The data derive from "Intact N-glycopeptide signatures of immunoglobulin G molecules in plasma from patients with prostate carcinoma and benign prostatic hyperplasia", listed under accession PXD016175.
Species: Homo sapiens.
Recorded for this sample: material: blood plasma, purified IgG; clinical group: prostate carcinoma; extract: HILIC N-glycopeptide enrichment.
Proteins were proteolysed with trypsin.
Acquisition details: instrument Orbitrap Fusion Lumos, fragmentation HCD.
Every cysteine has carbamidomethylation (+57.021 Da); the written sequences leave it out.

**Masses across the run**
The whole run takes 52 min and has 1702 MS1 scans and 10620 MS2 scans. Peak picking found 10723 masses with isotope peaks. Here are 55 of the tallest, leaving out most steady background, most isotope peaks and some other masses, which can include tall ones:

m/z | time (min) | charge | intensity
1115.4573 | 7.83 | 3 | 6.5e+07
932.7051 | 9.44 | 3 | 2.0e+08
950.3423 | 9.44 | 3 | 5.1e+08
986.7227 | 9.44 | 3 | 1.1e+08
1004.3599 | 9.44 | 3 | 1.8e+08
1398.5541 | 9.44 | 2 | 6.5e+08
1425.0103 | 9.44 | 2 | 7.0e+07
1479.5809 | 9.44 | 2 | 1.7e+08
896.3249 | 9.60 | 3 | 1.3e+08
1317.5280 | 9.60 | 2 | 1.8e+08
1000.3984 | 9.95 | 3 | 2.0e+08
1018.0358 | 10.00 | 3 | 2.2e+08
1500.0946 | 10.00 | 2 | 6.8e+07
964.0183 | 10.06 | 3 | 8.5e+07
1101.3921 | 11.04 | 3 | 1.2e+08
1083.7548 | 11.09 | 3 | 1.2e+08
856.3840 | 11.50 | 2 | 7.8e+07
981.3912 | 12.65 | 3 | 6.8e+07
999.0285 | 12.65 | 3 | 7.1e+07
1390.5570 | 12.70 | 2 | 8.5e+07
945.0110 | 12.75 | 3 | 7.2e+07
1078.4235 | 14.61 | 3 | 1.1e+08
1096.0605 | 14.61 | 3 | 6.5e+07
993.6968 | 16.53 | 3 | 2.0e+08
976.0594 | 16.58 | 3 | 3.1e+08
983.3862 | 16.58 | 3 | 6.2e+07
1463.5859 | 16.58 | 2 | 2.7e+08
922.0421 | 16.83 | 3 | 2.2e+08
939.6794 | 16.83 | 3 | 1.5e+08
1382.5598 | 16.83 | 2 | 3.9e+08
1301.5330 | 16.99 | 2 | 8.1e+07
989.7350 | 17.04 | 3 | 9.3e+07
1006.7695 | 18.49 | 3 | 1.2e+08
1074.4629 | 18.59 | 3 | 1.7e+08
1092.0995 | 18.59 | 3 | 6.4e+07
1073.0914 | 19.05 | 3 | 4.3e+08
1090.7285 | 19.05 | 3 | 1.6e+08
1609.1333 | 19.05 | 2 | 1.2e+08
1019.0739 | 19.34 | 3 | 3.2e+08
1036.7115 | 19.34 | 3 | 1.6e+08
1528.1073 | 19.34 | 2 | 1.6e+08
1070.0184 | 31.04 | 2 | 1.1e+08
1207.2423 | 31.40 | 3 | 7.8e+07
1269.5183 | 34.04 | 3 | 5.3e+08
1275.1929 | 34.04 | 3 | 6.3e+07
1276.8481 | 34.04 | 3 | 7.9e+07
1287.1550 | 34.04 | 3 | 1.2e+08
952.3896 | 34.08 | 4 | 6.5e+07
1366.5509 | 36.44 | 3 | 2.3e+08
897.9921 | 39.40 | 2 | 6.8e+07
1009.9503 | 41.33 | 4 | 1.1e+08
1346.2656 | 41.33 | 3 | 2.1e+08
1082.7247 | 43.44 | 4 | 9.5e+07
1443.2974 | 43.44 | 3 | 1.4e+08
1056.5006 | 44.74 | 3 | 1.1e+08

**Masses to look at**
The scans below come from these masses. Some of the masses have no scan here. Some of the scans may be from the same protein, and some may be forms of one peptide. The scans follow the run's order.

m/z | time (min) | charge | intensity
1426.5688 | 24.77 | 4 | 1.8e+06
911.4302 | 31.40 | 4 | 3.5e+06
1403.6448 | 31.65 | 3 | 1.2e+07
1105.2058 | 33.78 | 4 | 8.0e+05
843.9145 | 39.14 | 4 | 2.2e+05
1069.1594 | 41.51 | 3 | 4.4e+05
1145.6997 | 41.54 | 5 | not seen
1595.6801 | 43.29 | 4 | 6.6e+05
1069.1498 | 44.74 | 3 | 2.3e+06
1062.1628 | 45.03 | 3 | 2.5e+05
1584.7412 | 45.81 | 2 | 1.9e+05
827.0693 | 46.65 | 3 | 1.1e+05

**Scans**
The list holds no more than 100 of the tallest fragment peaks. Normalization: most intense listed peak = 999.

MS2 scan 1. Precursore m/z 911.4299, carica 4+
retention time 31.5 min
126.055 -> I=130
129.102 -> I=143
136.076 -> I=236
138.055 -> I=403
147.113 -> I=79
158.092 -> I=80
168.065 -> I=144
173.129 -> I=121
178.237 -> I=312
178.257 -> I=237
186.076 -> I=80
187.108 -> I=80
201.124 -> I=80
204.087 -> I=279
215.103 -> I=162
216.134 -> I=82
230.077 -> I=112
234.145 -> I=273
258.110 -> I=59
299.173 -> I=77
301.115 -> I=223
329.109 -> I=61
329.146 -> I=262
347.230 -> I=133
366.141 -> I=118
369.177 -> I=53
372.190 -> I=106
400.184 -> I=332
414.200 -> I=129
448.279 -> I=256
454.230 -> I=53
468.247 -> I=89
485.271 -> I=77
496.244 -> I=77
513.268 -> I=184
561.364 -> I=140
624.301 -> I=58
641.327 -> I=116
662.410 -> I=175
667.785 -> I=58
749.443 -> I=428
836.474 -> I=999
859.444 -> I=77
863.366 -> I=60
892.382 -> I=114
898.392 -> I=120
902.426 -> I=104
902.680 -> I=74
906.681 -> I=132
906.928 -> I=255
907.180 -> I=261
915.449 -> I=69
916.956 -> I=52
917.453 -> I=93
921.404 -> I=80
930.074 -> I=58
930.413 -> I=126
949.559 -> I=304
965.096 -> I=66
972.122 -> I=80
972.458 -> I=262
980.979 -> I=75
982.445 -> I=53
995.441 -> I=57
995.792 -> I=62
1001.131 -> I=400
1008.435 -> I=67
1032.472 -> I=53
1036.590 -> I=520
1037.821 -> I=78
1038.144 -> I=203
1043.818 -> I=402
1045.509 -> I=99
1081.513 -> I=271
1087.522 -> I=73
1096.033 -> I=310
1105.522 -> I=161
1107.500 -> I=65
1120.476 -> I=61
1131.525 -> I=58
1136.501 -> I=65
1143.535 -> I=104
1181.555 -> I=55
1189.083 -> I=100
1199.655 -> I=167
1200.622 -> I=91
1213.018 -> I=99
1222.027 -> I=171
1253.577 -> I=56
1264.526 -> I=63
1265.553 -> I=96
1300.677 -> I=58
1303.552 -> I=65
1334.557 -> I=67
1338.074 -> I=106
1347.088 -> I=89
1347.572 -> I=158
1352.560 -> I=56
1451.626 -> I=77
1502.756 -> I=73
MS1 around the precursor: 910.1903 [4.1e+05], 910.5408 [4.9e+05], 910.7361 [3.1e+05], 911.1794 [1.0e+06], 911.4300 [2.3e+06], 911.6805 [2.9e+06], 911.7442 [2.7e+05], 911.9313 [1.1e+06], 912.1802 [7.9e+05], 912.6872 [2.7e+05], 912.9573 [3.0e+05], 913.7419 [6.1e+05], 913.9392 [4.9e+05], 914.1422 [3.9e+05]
Annotated peaks: {"y1 +K": 147.113, "y4 +SLT": 448.279, "y6 +LT": 662.410, "y9 +IFN": 1036.590, "y10 +Y": 1199.655, "b7": 836.474, "b8 +L": 949.559, "y1-18": 129.102, "oxonium HexNAc fragment": 138.055, "oxonium HexNAc-2H2O": 168.065, "oxonium HexNAc-H2O": 186.076, "oxonium HexNAc": 204.087, "oxonium HexHexNAc": 366.141, "Y2+Fuc^4": 513.268, "Y0^2": 749.443, "imm. Y": 136.076}
Likeliest peptide: KGLYIFNLTSLTK plus an N-glycan near 2143 Da; its composition is open, taking the precursor as the M+2 isotope peak (confidence 0.90)

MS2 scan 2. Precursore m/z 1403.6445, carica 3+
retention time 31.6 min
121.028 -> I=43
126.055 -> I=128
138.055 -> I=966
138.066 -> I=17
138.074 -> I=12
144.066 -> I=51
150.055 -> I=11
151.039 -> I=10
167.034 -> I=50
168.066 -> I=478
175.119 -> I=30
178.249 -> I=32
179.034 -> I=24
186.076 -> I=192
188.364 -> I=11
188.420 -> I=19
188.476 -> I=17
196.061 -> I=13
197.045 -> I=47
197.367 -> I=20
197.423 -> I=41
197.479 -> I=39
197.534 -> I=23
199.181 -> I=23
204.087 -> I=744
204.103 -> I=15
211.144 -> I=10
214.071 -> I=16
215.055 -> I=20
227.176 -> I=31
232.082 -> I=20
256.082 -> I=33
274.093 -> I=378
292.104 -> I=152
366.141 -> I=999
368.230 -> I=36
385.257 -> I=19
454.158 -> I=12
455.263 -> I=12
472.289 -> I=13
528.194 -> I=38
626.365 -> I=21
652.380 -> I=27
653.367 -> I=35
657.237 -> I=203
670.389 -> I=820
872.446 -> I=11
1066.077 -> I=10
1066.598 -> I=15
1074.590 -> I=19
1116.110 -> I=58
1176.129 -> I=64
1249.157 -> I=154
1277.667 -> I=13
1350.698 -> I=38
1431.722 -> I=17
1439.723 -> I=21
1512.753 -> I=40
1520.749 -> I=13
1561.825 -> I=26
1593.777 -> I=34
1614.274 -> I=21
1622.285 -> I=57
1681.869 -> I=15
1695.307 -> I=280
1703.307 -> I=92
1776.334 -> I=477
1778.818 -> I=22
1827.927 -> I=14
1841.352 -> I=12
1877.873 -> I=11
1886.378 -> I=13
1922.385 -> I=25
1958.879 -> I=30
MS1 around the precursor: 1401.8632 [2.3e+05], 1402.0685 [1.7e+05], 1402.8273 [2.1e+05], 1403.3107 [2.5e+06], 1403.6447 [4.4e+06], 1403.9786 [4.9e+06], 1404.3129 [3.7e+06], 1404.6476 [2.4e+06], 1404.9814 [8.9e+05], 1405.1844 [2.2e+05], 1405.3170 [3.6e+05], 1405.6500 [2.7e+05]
Annotated peaks: {"y1 +R": 175.119, "y3 +PL": 385.257, "y4 +S": 472.289, "y6 +PT": 670.389, "y8 +SD": 872.446, "b2 +II": 227.176, "y3-17": 368.230, "y4-17": 455.263, "y6-18": 652.380, "y6-17": 653.367, "a2": 199.181, "oxonium HexNAc fragment": 138.055, "oxonium HexNAc fragment": 144.066, "oxonium HexNAc-2H2O": 168.066, "oxonium HexNAc-H2O": 186.076, "oxonium HexNAc": 204.087, "oxonium NeuAc-H2O": 274.093, "oxonium NeuAc": 292.104, "oxonium HexHexNAc": 366.141, "oxonium Hex2HexNAc": 528.194, "oxonium HexHexNAcNeuAc": 657.237, "Y0^2": 1074.590, "Y1^2": 1176.129, "Y1+Fuc^2": 1249.157, "Y2^2": 1277.667, "Y2+Fuc^2": 1350.698, "Y4^2": 1439.723, "Y5^2": 1520.749, "internal-PL": 211.144}
Likeliest peptide: IIVPLNNREN[Glycan:HexNAc4Hex5Fuc1NeuAc1]ISDPTSPLR at M+1 (confidence 0.90)

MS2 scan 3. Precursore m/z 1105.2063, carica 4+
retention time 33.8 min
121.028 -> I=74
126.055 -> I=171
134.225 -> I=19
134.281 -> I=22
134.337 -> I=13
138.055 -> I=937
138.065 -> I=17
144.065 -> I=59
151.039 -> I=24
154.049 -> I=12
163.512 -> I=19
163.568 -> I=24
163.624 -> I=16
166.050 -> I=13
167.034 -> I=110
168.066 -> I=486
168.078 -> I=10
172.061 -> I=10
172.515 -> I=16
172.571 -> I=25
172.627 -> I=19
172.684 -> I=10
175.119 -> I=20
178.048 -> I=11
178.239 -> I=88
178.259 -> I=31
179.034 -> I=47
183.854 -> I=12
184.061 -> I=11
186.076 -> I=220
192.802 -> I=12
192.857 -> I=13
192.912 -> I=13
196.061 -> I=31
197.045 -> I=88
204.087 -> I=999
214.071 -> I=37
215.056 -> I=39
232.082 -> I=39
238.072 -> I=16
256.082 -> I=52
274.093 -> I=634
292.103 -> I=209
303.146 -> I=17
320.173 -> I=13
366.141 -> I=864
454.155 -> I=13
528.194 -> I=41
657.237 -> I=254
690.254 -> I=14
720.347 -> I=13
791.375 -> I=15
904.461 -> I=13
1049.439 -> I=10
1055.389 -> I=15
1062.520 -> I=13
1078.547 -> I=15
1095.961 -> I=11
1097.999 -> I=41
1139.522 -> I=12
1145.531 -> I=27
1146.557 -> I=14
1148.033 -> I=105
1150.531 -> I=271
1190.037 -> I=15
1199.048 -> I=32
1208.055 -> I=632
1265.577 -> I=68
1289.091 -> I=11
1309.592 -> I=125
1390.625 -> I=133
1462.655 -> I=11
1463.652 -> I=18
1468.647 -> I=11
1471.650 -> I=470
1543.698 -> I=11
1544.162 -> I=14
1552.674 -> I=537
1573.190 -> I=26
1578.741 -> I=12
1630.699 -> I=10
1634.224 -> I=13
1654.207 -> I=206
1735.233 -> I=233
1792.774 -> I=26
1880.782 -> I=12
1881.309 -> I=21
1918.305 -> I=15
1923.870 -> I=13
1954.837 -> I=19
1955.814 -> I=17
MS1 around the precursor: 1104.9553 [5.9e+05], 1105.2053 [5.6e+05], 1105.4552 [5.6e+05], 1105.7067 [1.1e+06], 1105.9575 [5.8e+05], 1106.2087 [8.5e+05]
Annotated peaks: {"y1 +R": 175.119, "y10": 1062.520, "b2 +YR": 320.173, "b7": 720.347, "b8 +A": 791.375, "b9 +L": 904.461, "b11 +MD": 1150.531, "b19": 1923.870, "b2-17": 303.146, "oxonium HexNAc fragment": 138.055, "oxonium HexNAc fragment": 144.065, "oxonium HexNAc-2H2O": 168.066, "oxonium HexNAc-H2O": 186.076, "oxonium HexNAc": 204.087, "oxonium NeuAc-H2O": 274.093, "oxonium NeuAc": 292.103, "oxonium HexHexNAc": 366.141, "oxonium Hex2HexNAc": 528.194, "oxonium HexHexNAcNeuAc": 657.237, "Y1^2": 1208.055, "Y2^2": 1309.592, "Y3^2": 1390.625, "Y4^2": 1471.650, "Y5^2": 1552.674}
Likeliest peptide: YRGTAGNALMDGASQLMGEN[Glycan:HexNAc4Hex5NeuAc2]R at M+1 (confidence 0.90)

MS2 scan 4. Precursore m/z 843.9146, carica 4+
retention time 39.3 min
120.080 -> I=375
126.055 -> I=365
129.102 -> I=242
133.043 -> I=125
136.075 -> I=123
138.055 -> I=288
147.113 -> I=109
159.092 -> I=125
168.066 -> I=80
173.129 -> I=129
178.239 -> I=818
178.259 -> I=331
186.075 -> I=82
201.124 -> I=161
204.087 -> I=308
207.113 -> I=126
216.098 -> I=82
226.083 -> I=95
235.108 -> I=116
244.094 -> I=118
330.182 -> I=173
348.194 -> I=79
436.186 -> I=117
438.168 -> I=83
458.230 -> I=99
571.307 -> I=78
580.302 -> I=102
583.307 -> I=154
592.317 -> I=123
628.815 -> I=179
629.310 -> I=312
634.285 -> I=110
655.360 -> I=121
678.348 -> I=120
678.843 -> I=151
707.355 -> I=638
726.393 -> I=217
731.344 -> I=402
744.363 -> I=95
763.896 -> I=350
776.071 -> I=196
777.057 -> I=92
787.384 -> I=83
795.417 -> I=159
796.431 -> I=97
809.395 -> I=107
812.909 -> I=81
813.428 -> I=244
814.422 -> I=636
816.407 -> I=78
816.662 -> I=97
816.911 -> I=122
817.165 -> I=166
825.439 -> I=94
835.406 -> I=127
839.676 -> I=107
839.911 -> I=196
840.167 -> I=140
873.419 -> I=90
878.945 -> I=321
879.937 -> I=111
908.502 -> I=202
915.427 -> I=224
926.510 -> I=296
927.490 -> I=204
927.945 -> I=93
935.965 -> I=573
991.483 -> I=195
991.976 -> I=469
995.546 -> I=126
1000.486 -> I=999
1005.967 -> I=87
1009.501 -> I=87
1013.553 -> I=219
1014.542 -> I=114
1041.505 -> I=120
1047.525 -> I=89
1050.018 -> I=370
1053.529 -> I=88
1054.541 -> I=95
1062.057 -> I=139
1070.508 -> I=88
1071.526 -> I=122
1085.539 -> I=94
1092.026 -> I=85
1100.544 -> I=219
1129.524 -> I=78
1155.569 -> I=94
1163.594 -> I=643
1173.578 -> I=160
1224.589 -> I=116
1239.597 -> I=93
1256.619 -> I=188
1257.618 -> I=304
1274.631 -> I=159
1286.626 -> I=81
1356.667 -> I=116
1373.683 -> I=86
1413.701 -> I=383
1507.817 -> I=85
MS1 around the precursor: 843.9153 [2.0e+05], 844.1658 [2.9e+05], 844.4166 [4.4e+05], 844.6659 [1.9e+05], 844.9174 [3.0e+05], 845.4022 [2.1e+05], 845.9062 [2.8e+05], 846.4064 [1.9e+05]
Annotated peaks: {"y1 +K": 147.113, "y3 +CE": 436.186, "y5 +PT": 634.285, "y6 +P": 731.344, "y8 +PS": 915.427, "y9 +R": 1071.526, "y10 +W": 1257.618, "y10^2": 629.310, "y11 +V": 1356.667, "y11^2": 678.843, "y12 +G": 1413.701, "y12^2": 707.355, "y13^2 +I": 763.896, "y14^2 +T": 814.422, "y15^2 +E": 878.945, "y16^2 +N": 935.965, "y17^2 +E": 1000.486, "y18^2 +V": 1050.018, "y19^2 +T": 1100.544, "y20^3 +C": 787.384, "b2 +FS": 235.108, "b3 +L": 348.194, "b6 +LGH": 655.360, "b7 +A": 726.393, "b8 +S": 813.428, "b9 +I": 926.510, "b10 +S": 1013.553, "b11 +C": 1173.578, "b12 +T": 1274.631, "b13 +V": 1373.683, "b16^2 +ENE": 873.419, "y1-18": 129.102, "y9-18": 1053.529, "y10-18": 1239.597, "y17-18^2": 991.483, "y17-17^2": 991.976, "y18-17^2": 1041.505, "y19-17^2": 1092.026, "b3-18": 330.182, "b8-18": 795.417, "b9-18": 908.502, "b10-18": 995.546, "b11-18": 1155.569, "b12-18": 1256.619, "b12-18^2": 628.815, "b13-18^2": 678.348, "a2": 207.113, "internal-SL-28": 173.129, "internal-SL": 201.124, "internal-EN-28": 216.098, "internal-EN-18": 226.083, "internal-EN": 244.094, "internal-NETI": 458.230, "imm. F": 120.080, "imm. C(cam)": 133.043, "imm. W": 159.092, "y9-18 iso1": 1054.541}
Likeliest peptide: FSLLGHASISCTVENETIGVWRPSPPTCEK (confidence 0.99)

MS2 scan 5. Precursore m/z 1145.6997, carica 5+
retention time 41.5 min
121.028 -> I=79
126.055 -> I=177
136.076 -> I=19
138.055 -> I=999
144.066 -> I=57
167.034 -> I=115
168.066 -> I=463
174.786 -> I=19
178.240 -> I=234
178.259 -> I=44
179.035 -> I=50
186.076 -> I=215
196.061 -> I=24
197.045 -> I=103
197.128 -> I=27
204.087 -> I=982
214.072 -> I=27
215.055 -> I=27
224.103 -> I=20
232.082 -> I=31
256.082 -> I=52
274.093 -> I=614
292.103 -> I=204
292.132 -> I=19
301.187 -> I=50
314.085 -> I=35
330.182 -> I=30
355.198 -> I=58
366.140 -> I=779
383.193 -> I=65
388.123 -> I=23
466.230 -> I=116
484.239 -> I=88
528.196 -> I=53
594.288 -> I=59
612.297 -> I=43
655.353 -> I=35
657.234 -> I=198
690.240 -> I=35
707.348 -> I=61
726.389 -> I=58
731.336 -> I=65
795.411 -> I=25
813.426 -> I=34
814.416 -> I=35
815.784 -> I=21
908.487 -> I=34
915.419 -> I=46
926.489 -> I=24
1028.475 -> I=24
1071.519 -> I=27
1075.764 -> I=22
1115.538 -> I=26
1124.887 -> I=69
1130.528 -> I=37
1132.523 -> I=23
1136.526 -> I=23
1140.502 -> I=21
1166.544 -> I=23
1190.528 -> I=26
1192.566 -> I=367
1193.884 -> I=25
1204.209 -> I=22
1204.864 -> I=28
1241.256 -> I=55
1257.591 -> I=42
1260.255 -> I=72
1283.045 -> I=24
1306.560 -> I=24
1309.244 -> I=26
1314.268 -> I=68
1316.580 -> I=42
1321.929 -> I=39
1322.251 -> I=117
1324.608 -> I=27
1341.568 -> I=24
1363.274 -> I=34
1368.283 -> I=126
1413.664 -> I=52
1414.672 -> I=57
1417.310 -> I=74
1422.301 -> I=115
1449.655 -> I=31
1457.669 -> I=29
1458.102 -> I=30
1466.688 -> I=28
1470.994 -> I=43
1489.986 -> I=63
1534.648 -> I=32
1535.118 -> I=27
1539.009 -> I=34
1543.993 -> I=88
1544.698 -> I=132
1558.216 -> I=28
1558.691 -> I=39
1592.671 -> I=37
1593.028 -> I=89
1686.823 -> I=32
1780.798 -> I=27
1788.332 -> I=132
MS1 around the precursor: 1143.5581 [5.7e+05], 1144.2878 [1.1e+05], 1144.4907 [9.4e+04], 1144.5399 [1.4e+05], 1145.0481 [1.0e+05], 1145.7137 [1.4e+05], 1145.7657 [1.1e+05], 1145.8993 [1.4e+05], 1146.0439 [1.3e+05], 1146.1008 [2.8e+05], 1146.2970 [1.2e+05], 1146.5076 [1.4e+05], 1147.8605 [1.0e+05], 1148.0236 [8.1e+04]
Annotated peaks: {"y6": 731.336, "y8 +PS": 915.419, "y9 +R": 1071.519, "y10 +W": 1257.591, "y12^2 +GV": 707.348, "y14^2 +TI": 814.416, "b6": 655.353, "b7 +A": 726.389, "b8 +S": 813.426, "b3-18": 330.182, "b8-18": 795.411, "b9-18": 908.487, "oxonium HexNAc fragment": 138.055, "oxonium HexNAc fragment": 144.066, "oxonium HexNAc-2H2O": 168.066, "oxonium HexNAc-H2O": 186.076, "oxonium HexNAc": 204.087, "oxonium NeuAc-H2O": 274.093, "oxonium NeuAc": 292.103, "oxonium HexHexNAc": 366.140, "oxonium HexHexNAcNeuAc": 657.234, "Y0^3": 1124.887, "Y1^3": 1192.566, "Y1+Fuc^3": 1241.256, "Y2^3": 1260.255, "Y0^2": 1686.823, "internal-SPPT": 383.193}
Likeliest peptide: FSLLGHASISCTVEN[Glycan:HexNAc4Hex5Fuc1NeuAc2]ETIGVWRPSPPTCEK at M+1 (confidence 0.90)

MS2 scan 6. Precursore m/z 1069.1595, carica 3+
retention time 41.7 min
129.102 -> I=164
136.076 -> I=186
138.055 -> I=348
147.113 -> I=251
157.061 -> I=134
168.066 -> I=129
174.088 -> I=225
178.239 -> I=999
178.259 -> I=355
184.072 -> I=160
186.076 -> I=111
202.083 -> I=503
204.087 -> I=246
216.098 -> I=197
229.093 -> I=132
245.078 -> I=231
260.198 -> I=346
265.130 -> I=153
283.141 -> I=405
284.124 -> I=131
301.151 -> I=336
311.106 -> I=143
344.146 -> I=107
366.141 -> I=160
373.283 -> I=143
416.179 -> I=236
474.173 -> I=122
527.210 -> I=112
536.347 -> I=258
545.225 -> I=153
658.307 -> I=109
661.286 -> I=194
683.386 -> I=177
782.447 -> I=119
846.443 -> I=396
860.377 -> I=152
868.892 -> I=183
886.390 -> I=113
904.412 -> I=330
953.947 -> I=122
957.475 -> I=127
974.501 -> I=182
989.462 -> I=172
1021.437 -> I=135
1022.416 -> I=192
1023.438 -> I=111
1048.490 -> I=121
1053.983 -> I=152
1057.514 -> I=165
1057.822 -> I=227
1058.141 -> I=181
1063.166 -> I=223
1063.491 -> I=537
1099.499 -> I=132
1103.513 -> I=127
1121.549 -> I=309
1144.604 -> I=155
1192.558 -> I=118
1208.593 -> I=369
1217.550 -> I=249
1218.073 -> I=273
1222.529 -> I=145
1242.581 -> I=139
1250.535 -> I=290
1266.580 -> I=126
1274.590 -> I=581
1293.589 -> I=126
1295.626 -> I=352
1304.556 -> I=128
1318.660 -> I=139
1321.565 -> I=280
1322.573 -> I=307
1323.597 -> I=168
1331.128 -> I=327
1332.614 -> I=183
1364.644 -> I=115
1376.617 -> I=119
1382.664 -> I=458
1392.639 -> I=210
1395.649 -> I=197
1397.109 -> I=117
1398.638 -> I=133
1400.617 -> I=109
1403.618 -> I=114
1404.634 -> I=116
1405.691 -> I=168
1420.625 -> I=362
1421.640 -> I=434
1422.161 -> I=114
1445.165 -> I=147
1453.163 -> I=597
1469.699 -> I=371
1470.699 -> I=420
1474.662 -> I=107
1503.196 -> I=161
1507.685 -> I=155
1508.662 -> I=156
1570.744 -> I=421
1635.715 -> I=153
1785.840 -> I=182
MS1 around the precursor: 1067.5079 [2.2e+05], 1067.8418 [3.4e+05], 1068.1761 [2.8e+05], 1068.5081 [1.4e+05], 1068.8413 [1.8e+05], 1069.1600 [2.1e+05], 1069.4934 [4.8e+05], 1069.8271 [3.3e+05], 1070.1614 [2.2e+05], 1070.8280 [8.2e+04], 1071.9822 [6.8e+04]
Annotated peaks: {"y1 +K": 147.113, "y2 +L": 260.198, "y3 +L": 373.283, "y4 +Y": 536.347, "y5 +M[Oxidation]": 683.386, "y6 +Y": 846.443, "y7 +Q": 974.501, "y8 +F": 1121.549, "y9 +S": 1208.593, "y10 +S": 1295.626, "y11 +S": 1382.664, "y12 +S": 1469.699, "y13 +T": 1570.744, "y15 +SQ": 1785.840, "y18^2 +E[Cation:Na]AV": 1053.983, "y19^2 +V": 1103.513, "y21^2 +NN": 1217.550, "y22^2 +N": 1274.590, "y23^2 +L": 1331.128, "y24^2 +E": 1395.649, "y25^2 +D": 1453.163, "b2 +NS": 202.083, "b3 +V": 301.151, "b4 +D": 416.179, "b5 +E": 545.225, "b6 +L": 658.307, "b8 +NN": 886.390, "b10 +NV": 1099.499, "b11 +E[Cation:Na]": 1250.535, "b12 +A": 1321.565, "b13 +V": 1420.625, "b14 +S": 1507.685, "b15 +Q": 1635.715, "y1-18": 129.102, "y6-64": 782.447, "y7-17": 957.475, "y9-64": 1144.604, "y11-64": 1318.660, "y11-18": 1364.644, "y22-64^2": 1242.581, "b2-18": 184.072, "b3-18": 283.141, "b3-17": 284.124, "b5-18": 527.210, "b12-17": 1304.556, "b13-17": 1403.618, "a2": 174.088, "a11": 1222.529, "a13": 1392.639, "precursor-18^3": 1063.166, "precursor-17^3": 1063.491, "internal-SQ": 216.098, "internal-NN": 229.093, "internal-DE": 245.078, "internal-YM[Oxidation]": 311.106, "internal-VDE": 344.146, "internal-YM[Oxidation]Y": 474.173, "imm. Y": 136.076, "b12 iso1": 1322.573, "b13 iso1": 1421.640, "y12 iso1": 1470.699}
Likeliest peptide: NSVDELNNNVEAVSQTSSSSFQYM[Oxidation]YLLK plus a sodium ion in place of a proton (+21.982 Da), site not determined (confidence 0.90)

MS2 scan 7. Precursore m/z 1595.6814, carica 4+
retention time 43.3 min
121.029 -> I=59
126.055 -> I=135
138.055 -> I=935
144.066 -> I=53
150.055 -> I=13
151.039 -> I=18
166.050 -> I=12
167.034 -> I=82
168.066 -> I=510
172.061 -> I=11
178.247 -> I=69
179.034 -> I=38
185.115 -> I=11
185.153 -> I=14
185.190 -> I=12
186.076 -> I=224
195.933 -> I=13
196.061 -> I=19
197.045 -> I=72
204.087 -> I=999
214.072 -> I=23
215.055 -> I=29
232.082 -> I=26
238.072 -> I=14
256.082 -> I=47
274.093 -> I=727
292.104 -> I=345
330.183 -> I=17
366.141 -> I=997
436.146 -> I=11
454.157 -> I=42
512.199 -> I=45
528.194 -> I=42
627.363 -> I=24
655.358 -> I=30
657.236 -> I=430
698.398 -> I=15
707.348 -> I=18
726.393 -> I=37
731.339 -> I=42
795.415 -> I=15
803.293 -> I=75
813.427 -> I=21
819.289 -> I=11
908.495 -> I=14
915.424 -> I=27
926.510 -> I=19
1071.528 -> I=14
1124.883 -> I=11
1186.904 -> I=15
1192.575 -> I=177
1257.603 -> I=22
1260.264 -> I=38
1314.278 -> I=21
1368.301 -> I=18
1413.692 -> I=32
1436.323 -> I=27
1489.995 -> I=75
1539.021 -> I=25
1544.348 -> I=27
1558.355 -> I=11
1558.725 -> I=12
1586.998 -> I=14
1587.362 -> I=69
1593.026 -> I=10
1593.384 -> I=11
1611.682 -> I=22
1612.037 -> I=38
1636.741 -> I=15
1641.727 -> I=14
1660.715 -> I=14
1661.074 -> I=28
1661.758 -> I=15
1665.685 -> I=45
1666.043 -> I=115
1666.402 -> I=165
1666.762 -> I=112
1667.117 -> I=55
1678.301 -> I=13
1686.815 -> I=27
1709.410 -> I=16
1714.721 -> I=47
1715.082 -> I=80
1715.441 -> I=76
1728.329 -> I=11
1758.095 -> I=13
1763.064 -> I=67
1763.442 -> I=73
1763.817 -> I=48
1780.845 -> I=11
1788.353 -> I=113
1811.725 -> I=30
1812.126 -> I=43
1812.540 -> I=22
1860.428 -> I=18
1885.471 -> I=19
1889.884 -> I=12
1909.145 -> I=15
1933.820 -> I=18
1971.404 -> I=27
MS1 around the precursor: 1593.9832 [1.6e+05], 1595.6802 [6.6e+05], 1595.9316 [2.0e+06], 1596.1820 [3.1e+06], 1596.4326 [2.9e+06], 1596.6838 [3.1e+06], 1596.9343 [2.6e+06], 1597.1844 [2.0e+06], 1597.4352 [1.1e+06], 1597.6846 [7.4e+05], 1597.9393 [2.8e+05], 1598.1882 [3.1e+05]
Annotated peaks: {"y6": 731.339, "y8 +PS": 915.424, "y9 +R": 1071.528, "y10 +W": 1257.603, "y12 +GV": 1413.692, "y12^2": 707.348, "b6": 655.358, "b7 +A": 726.393, "b8 +S": 813.427, "b9 +I": 926.510, "b3-18": 330.183, "b8-18": 795.415, "b9-18": 908.495, "a6": 627.363, "a7": 698.398, "oxonium HexNAc fragment": 138.055, "oxonium HexNAc fragment": 144.066, "oxonium HexNAc-2H2O": 168.066, "oxonium HexNAc-H2O": 186.076, "oxonium HexNAc": 204.087, "oxonium NeuAc-H2O": 274.093, "oxonium NeuAc": 292.104, "oxonium HexHexNAc": 366.141, "oxonium HexHexNAcFuc": 512.199, "oxonium Hex2HexNAc": 528.194, "oxonium HexHexNAcNeuAc": 657.236, "Y0^3": 1124.883, "Y1^3": 1192.575, "Y2^3": 1260.264, "Y3^3": 1314.278, "Y4^3": 1368.301, "Y0^2": 1686.815, "Y1^2": 1788.353, "Y2^2": 1889.884}
Likeliest peptide: FSLLGHASISCTVEN[Glycan:HexNAc5Hex6Fuc1NeuAc3]ETIGVWRPSPPTCEK (confidence 0.90)

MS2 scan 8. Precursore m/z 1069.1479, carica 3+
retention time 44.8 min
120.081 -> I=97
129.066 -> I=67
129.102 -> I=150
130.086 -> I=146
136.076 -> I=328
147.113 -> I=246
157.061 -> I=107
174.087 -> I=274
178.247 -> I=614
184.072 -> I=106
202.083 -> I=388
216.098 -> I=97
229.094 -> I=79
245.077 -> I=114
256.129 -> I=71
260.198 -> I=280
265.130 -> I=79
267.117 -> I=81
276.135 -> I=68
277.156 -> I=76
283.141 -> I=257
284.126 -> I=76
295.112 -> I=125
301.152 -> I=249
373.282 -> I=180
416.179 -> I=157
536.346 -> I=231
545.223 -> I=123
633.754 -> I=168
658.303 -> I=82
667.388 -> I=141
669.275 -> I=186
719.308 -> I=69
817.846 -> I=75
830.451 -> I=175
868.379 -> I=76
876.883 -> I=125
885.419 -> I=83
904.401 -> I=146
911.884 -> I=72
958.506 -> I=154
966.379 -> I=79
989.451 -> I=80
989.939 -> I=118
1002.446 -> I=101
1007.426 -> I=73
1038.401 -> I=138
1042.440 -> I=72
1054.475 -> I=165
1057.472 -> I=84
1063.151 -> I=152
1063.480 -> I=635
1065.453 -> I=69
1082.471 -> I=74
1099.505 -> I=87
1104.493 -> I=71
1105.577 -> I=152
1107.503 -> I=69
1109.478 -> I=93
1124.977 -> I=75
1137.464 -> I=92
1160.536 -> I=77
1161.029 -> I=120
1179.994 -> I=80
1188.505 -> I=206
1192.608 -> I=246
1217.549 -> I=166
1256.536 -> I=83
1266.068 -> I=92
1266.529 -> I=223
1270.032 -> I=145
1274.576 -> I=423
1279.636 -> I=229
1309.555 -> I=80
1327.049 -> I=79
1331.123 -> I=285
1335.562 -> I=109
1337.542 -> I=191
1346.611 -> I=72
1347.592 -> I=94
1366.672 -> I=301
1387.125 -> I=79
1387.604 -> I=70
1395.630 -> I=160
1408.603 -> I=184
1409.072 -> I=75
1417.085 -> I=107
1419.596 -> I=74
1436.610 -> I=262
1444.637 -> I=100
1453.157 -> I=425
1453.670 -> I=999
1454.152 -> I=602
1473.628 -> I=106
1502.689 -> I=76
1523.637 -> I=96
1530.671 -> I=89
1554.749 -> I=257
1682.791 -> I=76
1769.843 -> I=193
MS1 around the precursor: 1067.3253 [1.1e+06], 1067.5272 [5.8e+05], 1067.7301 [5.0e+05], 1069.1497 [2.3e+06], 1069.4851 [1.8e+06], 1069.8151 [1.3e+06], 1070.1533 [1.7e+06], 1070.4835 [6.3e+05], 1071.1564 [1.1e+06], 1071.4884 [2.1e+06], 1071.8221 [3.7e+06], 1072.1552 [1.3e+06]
Same precursor as scan 6, but 3 min later. A modification may sit on another residue here, which would move the fragments between the two sites. The peaks in common include scan 6's y2, y3, y4, y21^2, y22^2, y23^2, y24^2 and y25^2.
Annotated peaks: {"y1 +K": 147.113, "y2 +L": 260.198, "y3 +L": 373.282, "y4 +Y": 536.346, "y5 +M": 667.388, "y6 +Y": 830.451, "y7 +Q": 958.506, "y8 +F": 1105.577, "y9 +S": 1192.608, "y10 +S": 1279.636, "y11 +S": 1366.672, "y13 +TS": 1554.749, "y14 +Q": 1682.791, "y15 +S": 1769.843, "y15^2": 885.419, "y20^2": 1160.536, "y21^2 +N": 1217.549, "y22^2 +N": 1274.576, "y23^2 +L": 1331.123, "y24^2 +E": 1395.630, "y25^2 +D": 1453.157, "y26^2 +V": 1502.689, "b2 +NS": 202.083, "b3 +V": 301.152, "b4 +D": 416.179, "b5 +E": 545.223, "b6 +L": 658.303, "b10": 1099.505, "b12 +E[Cation:Ca]A": 1337.542, "b13 +V": 1436.610, "b14 +S": 1523.637, "y1-18": 129.102, "y1-17": 130.086, "y22-17^2": 1266.068, "y24-17^2": 1387.125, "y25-17^2": 1444.637, "b2-18": 184.072, "b3-18": 283.141, "b3-17": 284.126, "b8-18": 868.379, "b10-17": 1082.471, "b13-17": 1419.596, "a2": 174.087, "a13": 1408.603, "precursor-18^3": 1063.151, "precursor-17^3": 1063.480, "internal-SQ": 216.098, "internal-NN": 229.094, "internal-DE": 245.077, "internal-YM-28": 267.117, "internal-FQ": 276.135, "internal-YL": 277.156, "internal-YM": 295.112, "imm. F": 120.081, "imm. Y": 136.076, "y20^2 iso1": 1161.029, "y25^2 iso1": 1453.670}
Likeliest peptide: NSVDELNNNVEAVSQTSSSSFQYMYLLK, carrying a calcium ion in place of two protons (+37.947 Da) at an undetermined site (confidence 0.90)

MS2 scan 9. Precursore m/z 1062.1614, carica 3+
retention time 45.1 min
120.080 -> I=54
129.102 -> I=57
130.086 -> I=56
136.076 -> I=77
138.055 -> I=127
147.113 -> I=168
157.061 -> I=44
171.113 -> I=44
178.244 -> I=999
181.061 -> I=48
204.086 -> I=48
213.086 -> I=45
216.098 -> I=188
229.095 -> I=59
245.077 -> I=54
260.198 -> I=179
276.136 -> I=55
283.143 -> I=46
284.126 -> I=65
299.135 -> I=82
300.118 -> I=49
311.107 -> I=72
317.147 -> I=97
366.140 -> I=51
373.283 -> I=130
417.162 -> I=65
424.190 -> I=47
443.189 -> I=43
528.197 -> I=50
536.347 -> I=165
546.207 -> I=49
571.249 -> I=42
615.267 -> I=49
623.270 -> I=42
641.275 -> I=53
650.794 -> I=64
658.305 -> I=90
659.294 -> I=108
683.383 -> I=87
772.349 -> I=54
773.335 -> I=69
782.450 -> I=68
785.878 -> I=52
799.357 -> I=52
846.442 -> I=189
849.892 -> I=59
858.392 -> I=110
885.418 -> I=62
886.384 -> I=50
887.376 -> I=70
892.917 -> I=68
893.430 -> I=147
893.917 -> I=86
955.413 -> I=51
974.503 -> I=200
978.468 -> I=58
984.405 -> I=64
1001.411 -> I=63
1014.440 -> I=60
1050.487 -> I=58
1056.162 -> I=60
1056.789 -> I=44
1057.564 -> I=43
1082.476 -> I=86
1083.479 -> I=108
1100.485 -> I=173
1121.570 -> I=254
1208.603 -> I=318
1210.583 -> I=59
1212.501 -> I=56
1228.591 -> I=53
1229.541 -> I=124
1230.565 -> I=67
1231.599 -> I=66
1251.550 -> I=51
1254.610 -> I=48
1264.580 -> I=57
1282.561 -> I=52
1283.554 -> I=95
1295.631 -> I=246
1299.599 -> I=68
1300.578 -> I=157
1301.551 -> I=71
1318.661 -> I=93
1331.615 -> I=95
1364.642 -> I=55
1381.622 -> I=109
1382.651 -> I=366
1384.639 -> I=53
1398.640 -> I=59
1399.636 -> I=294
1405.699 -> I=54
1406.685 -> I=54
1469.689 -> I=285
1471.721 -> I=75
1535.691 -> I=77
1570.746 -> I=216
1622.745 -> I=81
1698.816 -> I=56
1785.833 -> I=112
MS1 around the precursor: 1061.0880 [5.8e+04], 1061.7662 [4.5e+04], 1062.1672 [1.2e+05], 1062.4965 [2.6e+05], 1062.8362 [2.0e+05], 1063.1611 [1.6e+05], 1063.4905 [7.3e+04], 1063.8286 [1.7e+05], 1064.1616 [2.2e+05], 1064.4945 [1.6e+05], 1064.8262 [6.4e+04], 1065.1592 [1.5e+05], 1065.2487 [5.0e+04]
Compared with scan 6, the neutral mass is about 20.99 Da lighter. The peaks in common include that scan's y7, y8, y9, y10, y11, y12, y13 and y15. Moved by the same mass: scan 6's b11 to 1229.541, b12 to 1300.578, b13 to 1399.636.
Annotated peaks: {"y1 +K": 147.113, "y2 +L": 260.198, "y3 +L": 373.283, "y4 +Y": 536.347, "y5 +M[Oxidation]": 683.383, "y6 +Y": 846.442, "y7 +Q": 974.503, "y8 +F": 1121.570, "y9 +S": 1208.603, "y10 +S": 1295.631, "y11 +S": 1382.651, "y12 +S": 1469.689, "y13 +T": 1570.746, "y13^2": 785.878, "y14 +Q": 1698.816, "y14^2": 849.892, "y15 +S": 1785.833, "y15^2": 893.430, "y17^2 +AV": 978.468, "y24^2": 1384.639, "b4": 417.162, "b5 +E": 546.207, "b6 +L": 659.294, "b7 +N": 773.335, "b8 +N": 887.376, "b9 +N": 1001.411, "b10 +V": 1100.485, "b11 +E": 1229.541, "b12 +A": 1300.578, "b13 +V": 1399.636, "y1-18": 129.102, "y1-17": 130.086, "y6-64": 782.450, "y11-64": 1318.661, "y11-18": 1364.642, "y12-64": 1405.699, "y22-18^2": 1254.610, "b3-18": 284.126, "b5-18": 528.197, "b6-18": 641.275, "b9-17": 984.405, "b10-18": 1082.476, "b10-17": 1083.479, "b11-17": 1212.501, "b12-18": 1282.561, "b12-17": 1283.554, "b13-18": 1381.622, "precursor-18^3": 1056.162, "internal-AV": 171.113, "internal-SQ": 216.098, "internal-NN": 229.095, "internal-DE": 245.077, "internal-FQ": 276.136, "internal-SQT-18": 299.135, "internal-YM[Oxidation]": 311.107, "internal-SQT": 317.147, "internal-M[Oxidation]YL": 424.190, "imm. F": 120.080, "imm. Y": 136.076}
Likeliest peptide: N[Deamidated]SVDELNNNVEAVSQTSSSSFQYM[Oxidation]YLLK (confidence 0.95)

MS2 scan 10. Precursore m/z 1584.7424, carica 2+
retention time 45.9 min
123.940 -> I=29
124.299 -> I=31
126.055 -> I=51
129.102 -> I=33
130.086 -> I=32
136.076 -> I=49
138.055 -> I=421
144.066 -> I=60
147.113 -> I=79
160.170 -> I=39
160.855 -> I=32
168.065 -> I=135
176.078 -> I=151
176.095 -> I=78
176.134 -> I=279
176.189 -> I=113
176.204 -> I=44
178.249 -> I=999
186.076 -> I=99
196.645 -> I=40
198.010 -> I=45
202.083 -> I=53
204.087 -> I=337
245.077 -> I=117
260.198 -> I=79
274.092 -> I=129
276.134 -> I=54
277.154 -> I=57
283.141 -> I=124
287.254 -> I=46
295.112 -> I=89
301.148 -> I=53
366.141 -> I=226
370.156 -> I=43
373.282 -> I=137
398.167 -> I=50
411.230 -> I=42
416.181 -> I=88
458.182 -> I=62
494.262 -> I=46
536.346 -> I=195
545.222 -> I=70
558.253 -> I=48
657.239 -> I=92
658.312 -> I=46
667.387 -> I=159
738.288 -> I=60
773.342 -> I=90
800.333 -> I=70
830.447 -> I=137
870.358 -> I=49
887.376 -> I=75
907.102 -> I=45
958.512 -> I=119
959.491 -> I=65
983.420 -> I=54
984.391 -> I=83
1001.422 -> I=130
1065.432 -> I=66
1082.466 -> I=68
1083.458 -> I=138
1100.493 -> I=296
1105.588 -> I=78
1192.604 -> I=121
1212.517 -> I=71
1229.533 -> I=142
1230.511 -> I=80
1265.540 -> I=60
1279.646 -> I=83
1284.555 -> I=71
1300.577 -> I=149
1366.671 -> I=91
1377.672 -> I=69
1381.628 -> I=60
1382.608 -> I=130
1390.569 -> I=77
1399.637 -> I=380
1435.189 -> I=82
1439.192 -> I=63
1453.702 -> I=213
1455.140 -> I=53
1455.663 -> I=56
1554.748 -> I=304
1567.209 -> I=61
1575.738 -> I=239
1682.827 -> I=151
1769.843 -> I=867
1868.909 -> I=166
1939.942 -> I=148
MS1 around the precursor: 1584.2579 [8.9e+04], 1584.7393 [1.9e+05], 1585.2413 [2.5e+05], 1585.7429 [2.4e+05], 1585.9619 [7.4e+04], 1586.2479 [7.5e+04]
Compared with scan 9, the neutral mass is about 15.99 Da lighter. Recurring here: that scan's b10, b11, b12, b13, y1, y2, y3 and y4. Shifted by that mass: that scan's y5 to 667.387, y6 to 830.447, y7 to 958.512, y8 to 1105.588, y9 to 1192.604.
Annotated peaks: {"y1 +K": 147.113, "y2 +L": 260.198, "y3 +L": 373.282, "y4 +Y": 536.346, "y5 +M": 667.387, "y6 +Y": 830.447, "y7 +Q": 958.512, "y8 +F": 1105.588, "y9 +S": 1192.604, "y10 +S": 1279.646, "y11 +S": 1366.671, "y12 +S": 1453.702, "y13 +T": 1554.748, "y14 +Q": 1682.827, "y15 +S": 1769.843, "y16 +V": 1868.909, "y17 +A": 1939.942, "b2 +NS": 202.083, "b3 +V": 301.148, "b4 +D": 416.181, "b5 +E": 545.222, "b6 +L": 658.312, "b7 +N[Deamidated]": 773.342, "b8 +N": 887.376, "b9 +N": 1001.422, "b10 +V": 1100.493, "b11 +E": 1229.533, "b12 +A": 1300.577, "b13 +V": 1399.637, "y1-18": 129.102, "y1-17": 130.086, "b3-18": 283.141, "b4-18": 398.167, "b8-17": 870.358, "b9-18": 983.420, "b9-17": 984.391, "b10-18": 1082.466, "b10-17": 1083.458, "b11-17": 1212.517, "b13-18": 1381.628, "b13-17": 1382.608, "precursor-18^2": 1575.738, "internal-DE": 245.077, "internal-FQ": 276.134, "internal-YL": 277.154, "internal-YM": 295.112, "imm. Y": 136.076}
Likeliest peptide: NSVDELN[Deamidated]NNVEAVSQTSSSSFQYMYLLK (confidence 0.80) / NSVDELNN[Deamidated]NVEAVSQTSSSSFQYMYLLK (confidence 0.15)

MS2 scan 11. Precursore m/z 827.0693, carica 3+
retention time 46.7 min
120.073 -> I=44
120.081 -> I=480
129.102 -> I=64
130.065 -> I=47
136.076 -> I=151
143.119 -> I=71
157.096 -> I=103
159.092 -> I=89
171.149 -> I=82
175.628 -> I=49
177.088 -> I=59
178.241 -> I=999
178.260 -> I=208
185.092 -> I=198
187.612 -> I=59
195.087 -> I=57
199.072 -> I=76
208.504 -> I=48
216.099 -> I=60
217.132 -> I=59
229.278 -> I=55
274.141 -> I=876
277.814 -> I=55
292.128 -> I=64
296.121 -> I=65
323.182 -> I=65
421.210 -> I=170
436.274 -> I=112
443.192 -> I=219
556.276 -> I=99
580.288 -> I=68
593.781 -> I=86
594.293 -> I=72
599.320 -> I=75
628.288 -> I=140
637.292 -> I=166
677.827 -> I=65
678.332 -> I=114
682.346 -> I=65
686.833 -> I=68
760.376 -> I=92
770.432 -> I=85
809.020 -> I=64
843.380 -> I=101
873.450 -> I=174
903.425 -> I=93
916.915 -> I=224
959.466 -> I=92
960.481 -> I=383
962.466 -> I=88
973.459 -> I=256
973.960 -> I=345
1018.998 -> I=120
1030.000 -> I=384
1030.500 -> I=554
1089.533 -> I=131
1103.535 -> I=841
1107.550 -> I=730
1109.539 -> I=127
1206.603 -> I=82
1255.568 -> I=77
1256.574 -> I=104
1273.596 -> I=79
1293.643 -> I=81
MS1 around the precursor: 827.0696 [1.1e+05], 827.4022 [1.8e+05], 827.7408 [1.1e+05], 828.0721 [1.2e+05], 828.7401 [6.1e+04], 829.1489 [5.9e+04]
Annotated peaks: no ion series assigned
Likeliest peptide: unidentified

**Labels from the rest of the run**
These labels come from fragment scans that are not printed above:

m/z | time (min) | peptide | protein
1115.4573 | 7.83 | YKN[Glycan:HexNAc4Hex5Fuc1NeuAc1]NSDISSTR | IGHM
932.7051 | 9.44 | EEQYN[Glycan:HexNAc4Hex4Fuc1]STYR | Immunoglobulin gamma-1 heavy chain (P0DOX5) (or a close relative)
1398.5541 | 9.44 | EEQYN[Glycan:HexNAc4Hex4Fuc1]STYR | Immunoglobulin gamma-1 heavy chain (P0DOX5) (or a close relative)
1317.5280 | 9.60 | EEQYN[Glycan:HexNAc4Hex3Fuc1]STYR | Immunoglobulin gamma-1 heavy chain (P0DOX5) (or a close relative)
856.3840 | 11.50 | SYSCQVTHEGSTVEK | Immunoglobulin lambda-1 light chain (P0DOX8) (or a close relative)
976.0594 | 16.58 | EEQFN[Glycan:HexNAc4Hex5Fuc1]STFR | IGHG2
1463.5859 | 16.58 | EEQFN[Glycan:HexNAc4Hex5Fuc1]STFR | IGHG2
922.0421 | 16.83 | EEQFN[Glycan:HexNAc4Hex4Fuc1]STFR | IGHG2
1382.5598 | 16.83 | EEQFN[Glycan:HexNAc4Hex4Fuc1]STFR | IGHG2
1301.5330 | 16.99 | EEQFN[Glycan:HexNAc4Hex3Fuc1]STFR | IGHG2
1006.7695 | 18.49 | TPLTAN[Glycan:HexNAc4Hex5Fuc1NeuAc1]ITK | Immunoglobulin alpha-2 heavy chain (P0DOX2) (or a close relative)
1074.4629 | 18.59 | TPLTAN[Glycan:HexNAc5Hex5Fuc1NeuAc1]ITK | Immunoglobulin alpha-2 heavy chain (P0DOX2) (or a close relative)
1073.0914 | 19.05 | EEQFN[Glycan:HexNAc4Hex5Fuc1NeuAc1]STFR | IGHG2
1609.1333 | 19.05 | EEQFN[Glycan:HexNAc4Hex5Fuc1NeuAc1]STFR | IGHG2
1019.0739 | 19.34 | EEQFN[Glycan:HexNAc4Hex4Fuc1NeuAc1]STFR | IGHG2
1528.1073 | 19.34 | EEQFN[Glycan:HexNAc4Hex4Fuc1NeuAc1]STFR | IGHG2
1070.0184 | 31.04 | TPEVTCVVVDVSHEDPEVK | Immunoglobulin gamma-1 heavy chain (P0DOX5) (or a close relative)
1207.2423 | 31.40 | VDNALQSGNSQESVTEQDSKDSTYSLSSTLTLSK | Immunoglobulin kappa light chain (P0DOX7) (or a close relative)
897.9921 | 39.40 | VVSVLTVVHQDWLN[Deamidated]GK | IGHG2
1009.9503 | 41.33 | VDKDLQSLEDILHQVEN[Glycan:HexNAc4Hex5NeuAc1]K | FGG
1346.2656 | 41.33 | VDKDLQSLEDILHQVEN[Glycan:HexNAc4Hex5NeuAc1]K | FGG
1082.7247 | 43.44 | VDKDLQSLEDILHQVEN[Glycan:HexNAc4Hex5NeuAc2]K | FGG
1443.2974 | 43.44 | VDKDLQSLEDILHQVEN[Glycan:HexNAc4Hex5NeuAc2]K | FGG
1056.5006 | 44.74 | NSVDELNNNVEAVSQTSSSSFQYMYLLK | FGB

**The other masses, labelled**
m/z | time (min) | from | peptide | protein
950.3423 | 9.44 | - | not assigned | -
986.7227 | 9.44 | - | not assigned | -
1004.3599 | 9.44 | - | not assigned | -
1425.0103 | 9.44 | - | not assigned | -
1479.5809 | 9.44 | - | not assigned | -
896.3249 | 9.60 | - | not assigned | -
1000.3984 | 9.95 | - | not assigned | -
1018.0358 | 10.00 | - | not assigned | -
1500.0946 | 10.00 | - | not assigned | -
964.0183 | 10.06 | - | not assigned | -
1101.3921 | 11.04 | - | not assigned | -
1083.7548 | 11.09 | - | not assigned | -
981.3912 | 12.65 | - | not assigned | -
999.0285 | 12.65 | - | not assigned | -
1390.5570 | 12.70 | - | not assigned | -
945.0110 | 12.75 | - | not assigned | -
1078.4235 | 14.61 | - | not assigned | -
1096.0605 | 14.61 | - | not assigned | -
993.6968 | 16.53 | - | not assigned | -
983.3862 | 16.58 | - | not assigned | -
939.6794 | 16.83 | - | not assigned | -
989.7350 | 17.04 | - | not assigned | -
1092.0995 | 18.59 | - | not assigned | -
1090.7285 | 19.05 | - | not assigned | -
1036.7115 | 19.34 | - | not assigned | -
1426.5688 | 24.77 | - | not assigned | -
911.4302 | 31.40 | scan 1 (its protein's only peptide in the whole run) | KGLYIFNLTSLTK with an N-glycan of about 2143 Da, composition not settled, taking the precursor as the M+2 isotope peak | BMP3 (rests on one peptide)
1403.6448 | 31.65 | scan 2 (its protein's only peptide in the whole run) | IIVPLNNREN[Glycan:HexNAc4Hex5Fuc1NeuAc1]ISDPTSPLR at M+1 | JCHAIN (rests on one peptide)
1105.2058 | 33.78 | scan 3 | YRGTAGNALMDGASQLMGEN[Glycan:HexNAc4Hex5NeuAc2]R at M+1 | FGB
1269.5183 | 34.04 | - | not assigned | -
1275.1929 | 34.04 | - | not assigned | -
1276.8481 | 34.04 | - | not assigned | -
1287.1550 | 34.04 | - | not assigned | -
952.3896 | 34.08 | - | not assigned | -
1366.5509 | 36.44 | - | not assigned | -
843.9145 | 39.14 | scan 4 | FSLLGHASISCTVENETIGVWRPSPPTCEK | C4BPA
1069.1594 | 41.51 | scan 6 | NSVDELNNNVEAVSQTSSSSFQYM[Oxidation]YLLK + a sodium ion in place of a proton (+21.982 Da) (site open) | FGB
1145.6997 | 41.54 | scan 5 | FSLLGHASISCTVEN[Glycan:HexNAc4Hex5Fuc1NeuAc2]ETIGVWRPSPPTCEK at M+1 | C4BPA
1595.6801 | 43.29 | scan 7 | FSLLGHASISCTVEN[Glycan:HexNAc5Hex6Fuc1NeuAc3]ETIGVWRPSPPTCEK | C4BPA
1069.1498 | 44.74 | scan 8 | NSVDELNNNVEAVSQTSSSSFQYMYLLK + a calcium ion in place of two protons (+37.947 Da) (site open) | FGB
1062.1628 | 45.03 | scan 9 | N[Deamidated]SVDELNNNVEAVSQTSSSSFQYM[Oxidation]YLLK | FGB
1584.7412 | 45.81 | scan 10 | NSVDELN[Deamidated]NNVEAVSQTSSSSFQYMYLLK (site uncertain) | FGB
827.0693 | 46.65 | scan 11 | not assigned | -

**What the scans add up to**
- Scans 3, 6, 8, 9 and 10: 2 peptides of Fibrinogen beta chain (FGB, P02675). These scans cover residues 125-152 and 375-395 of its 491 residues.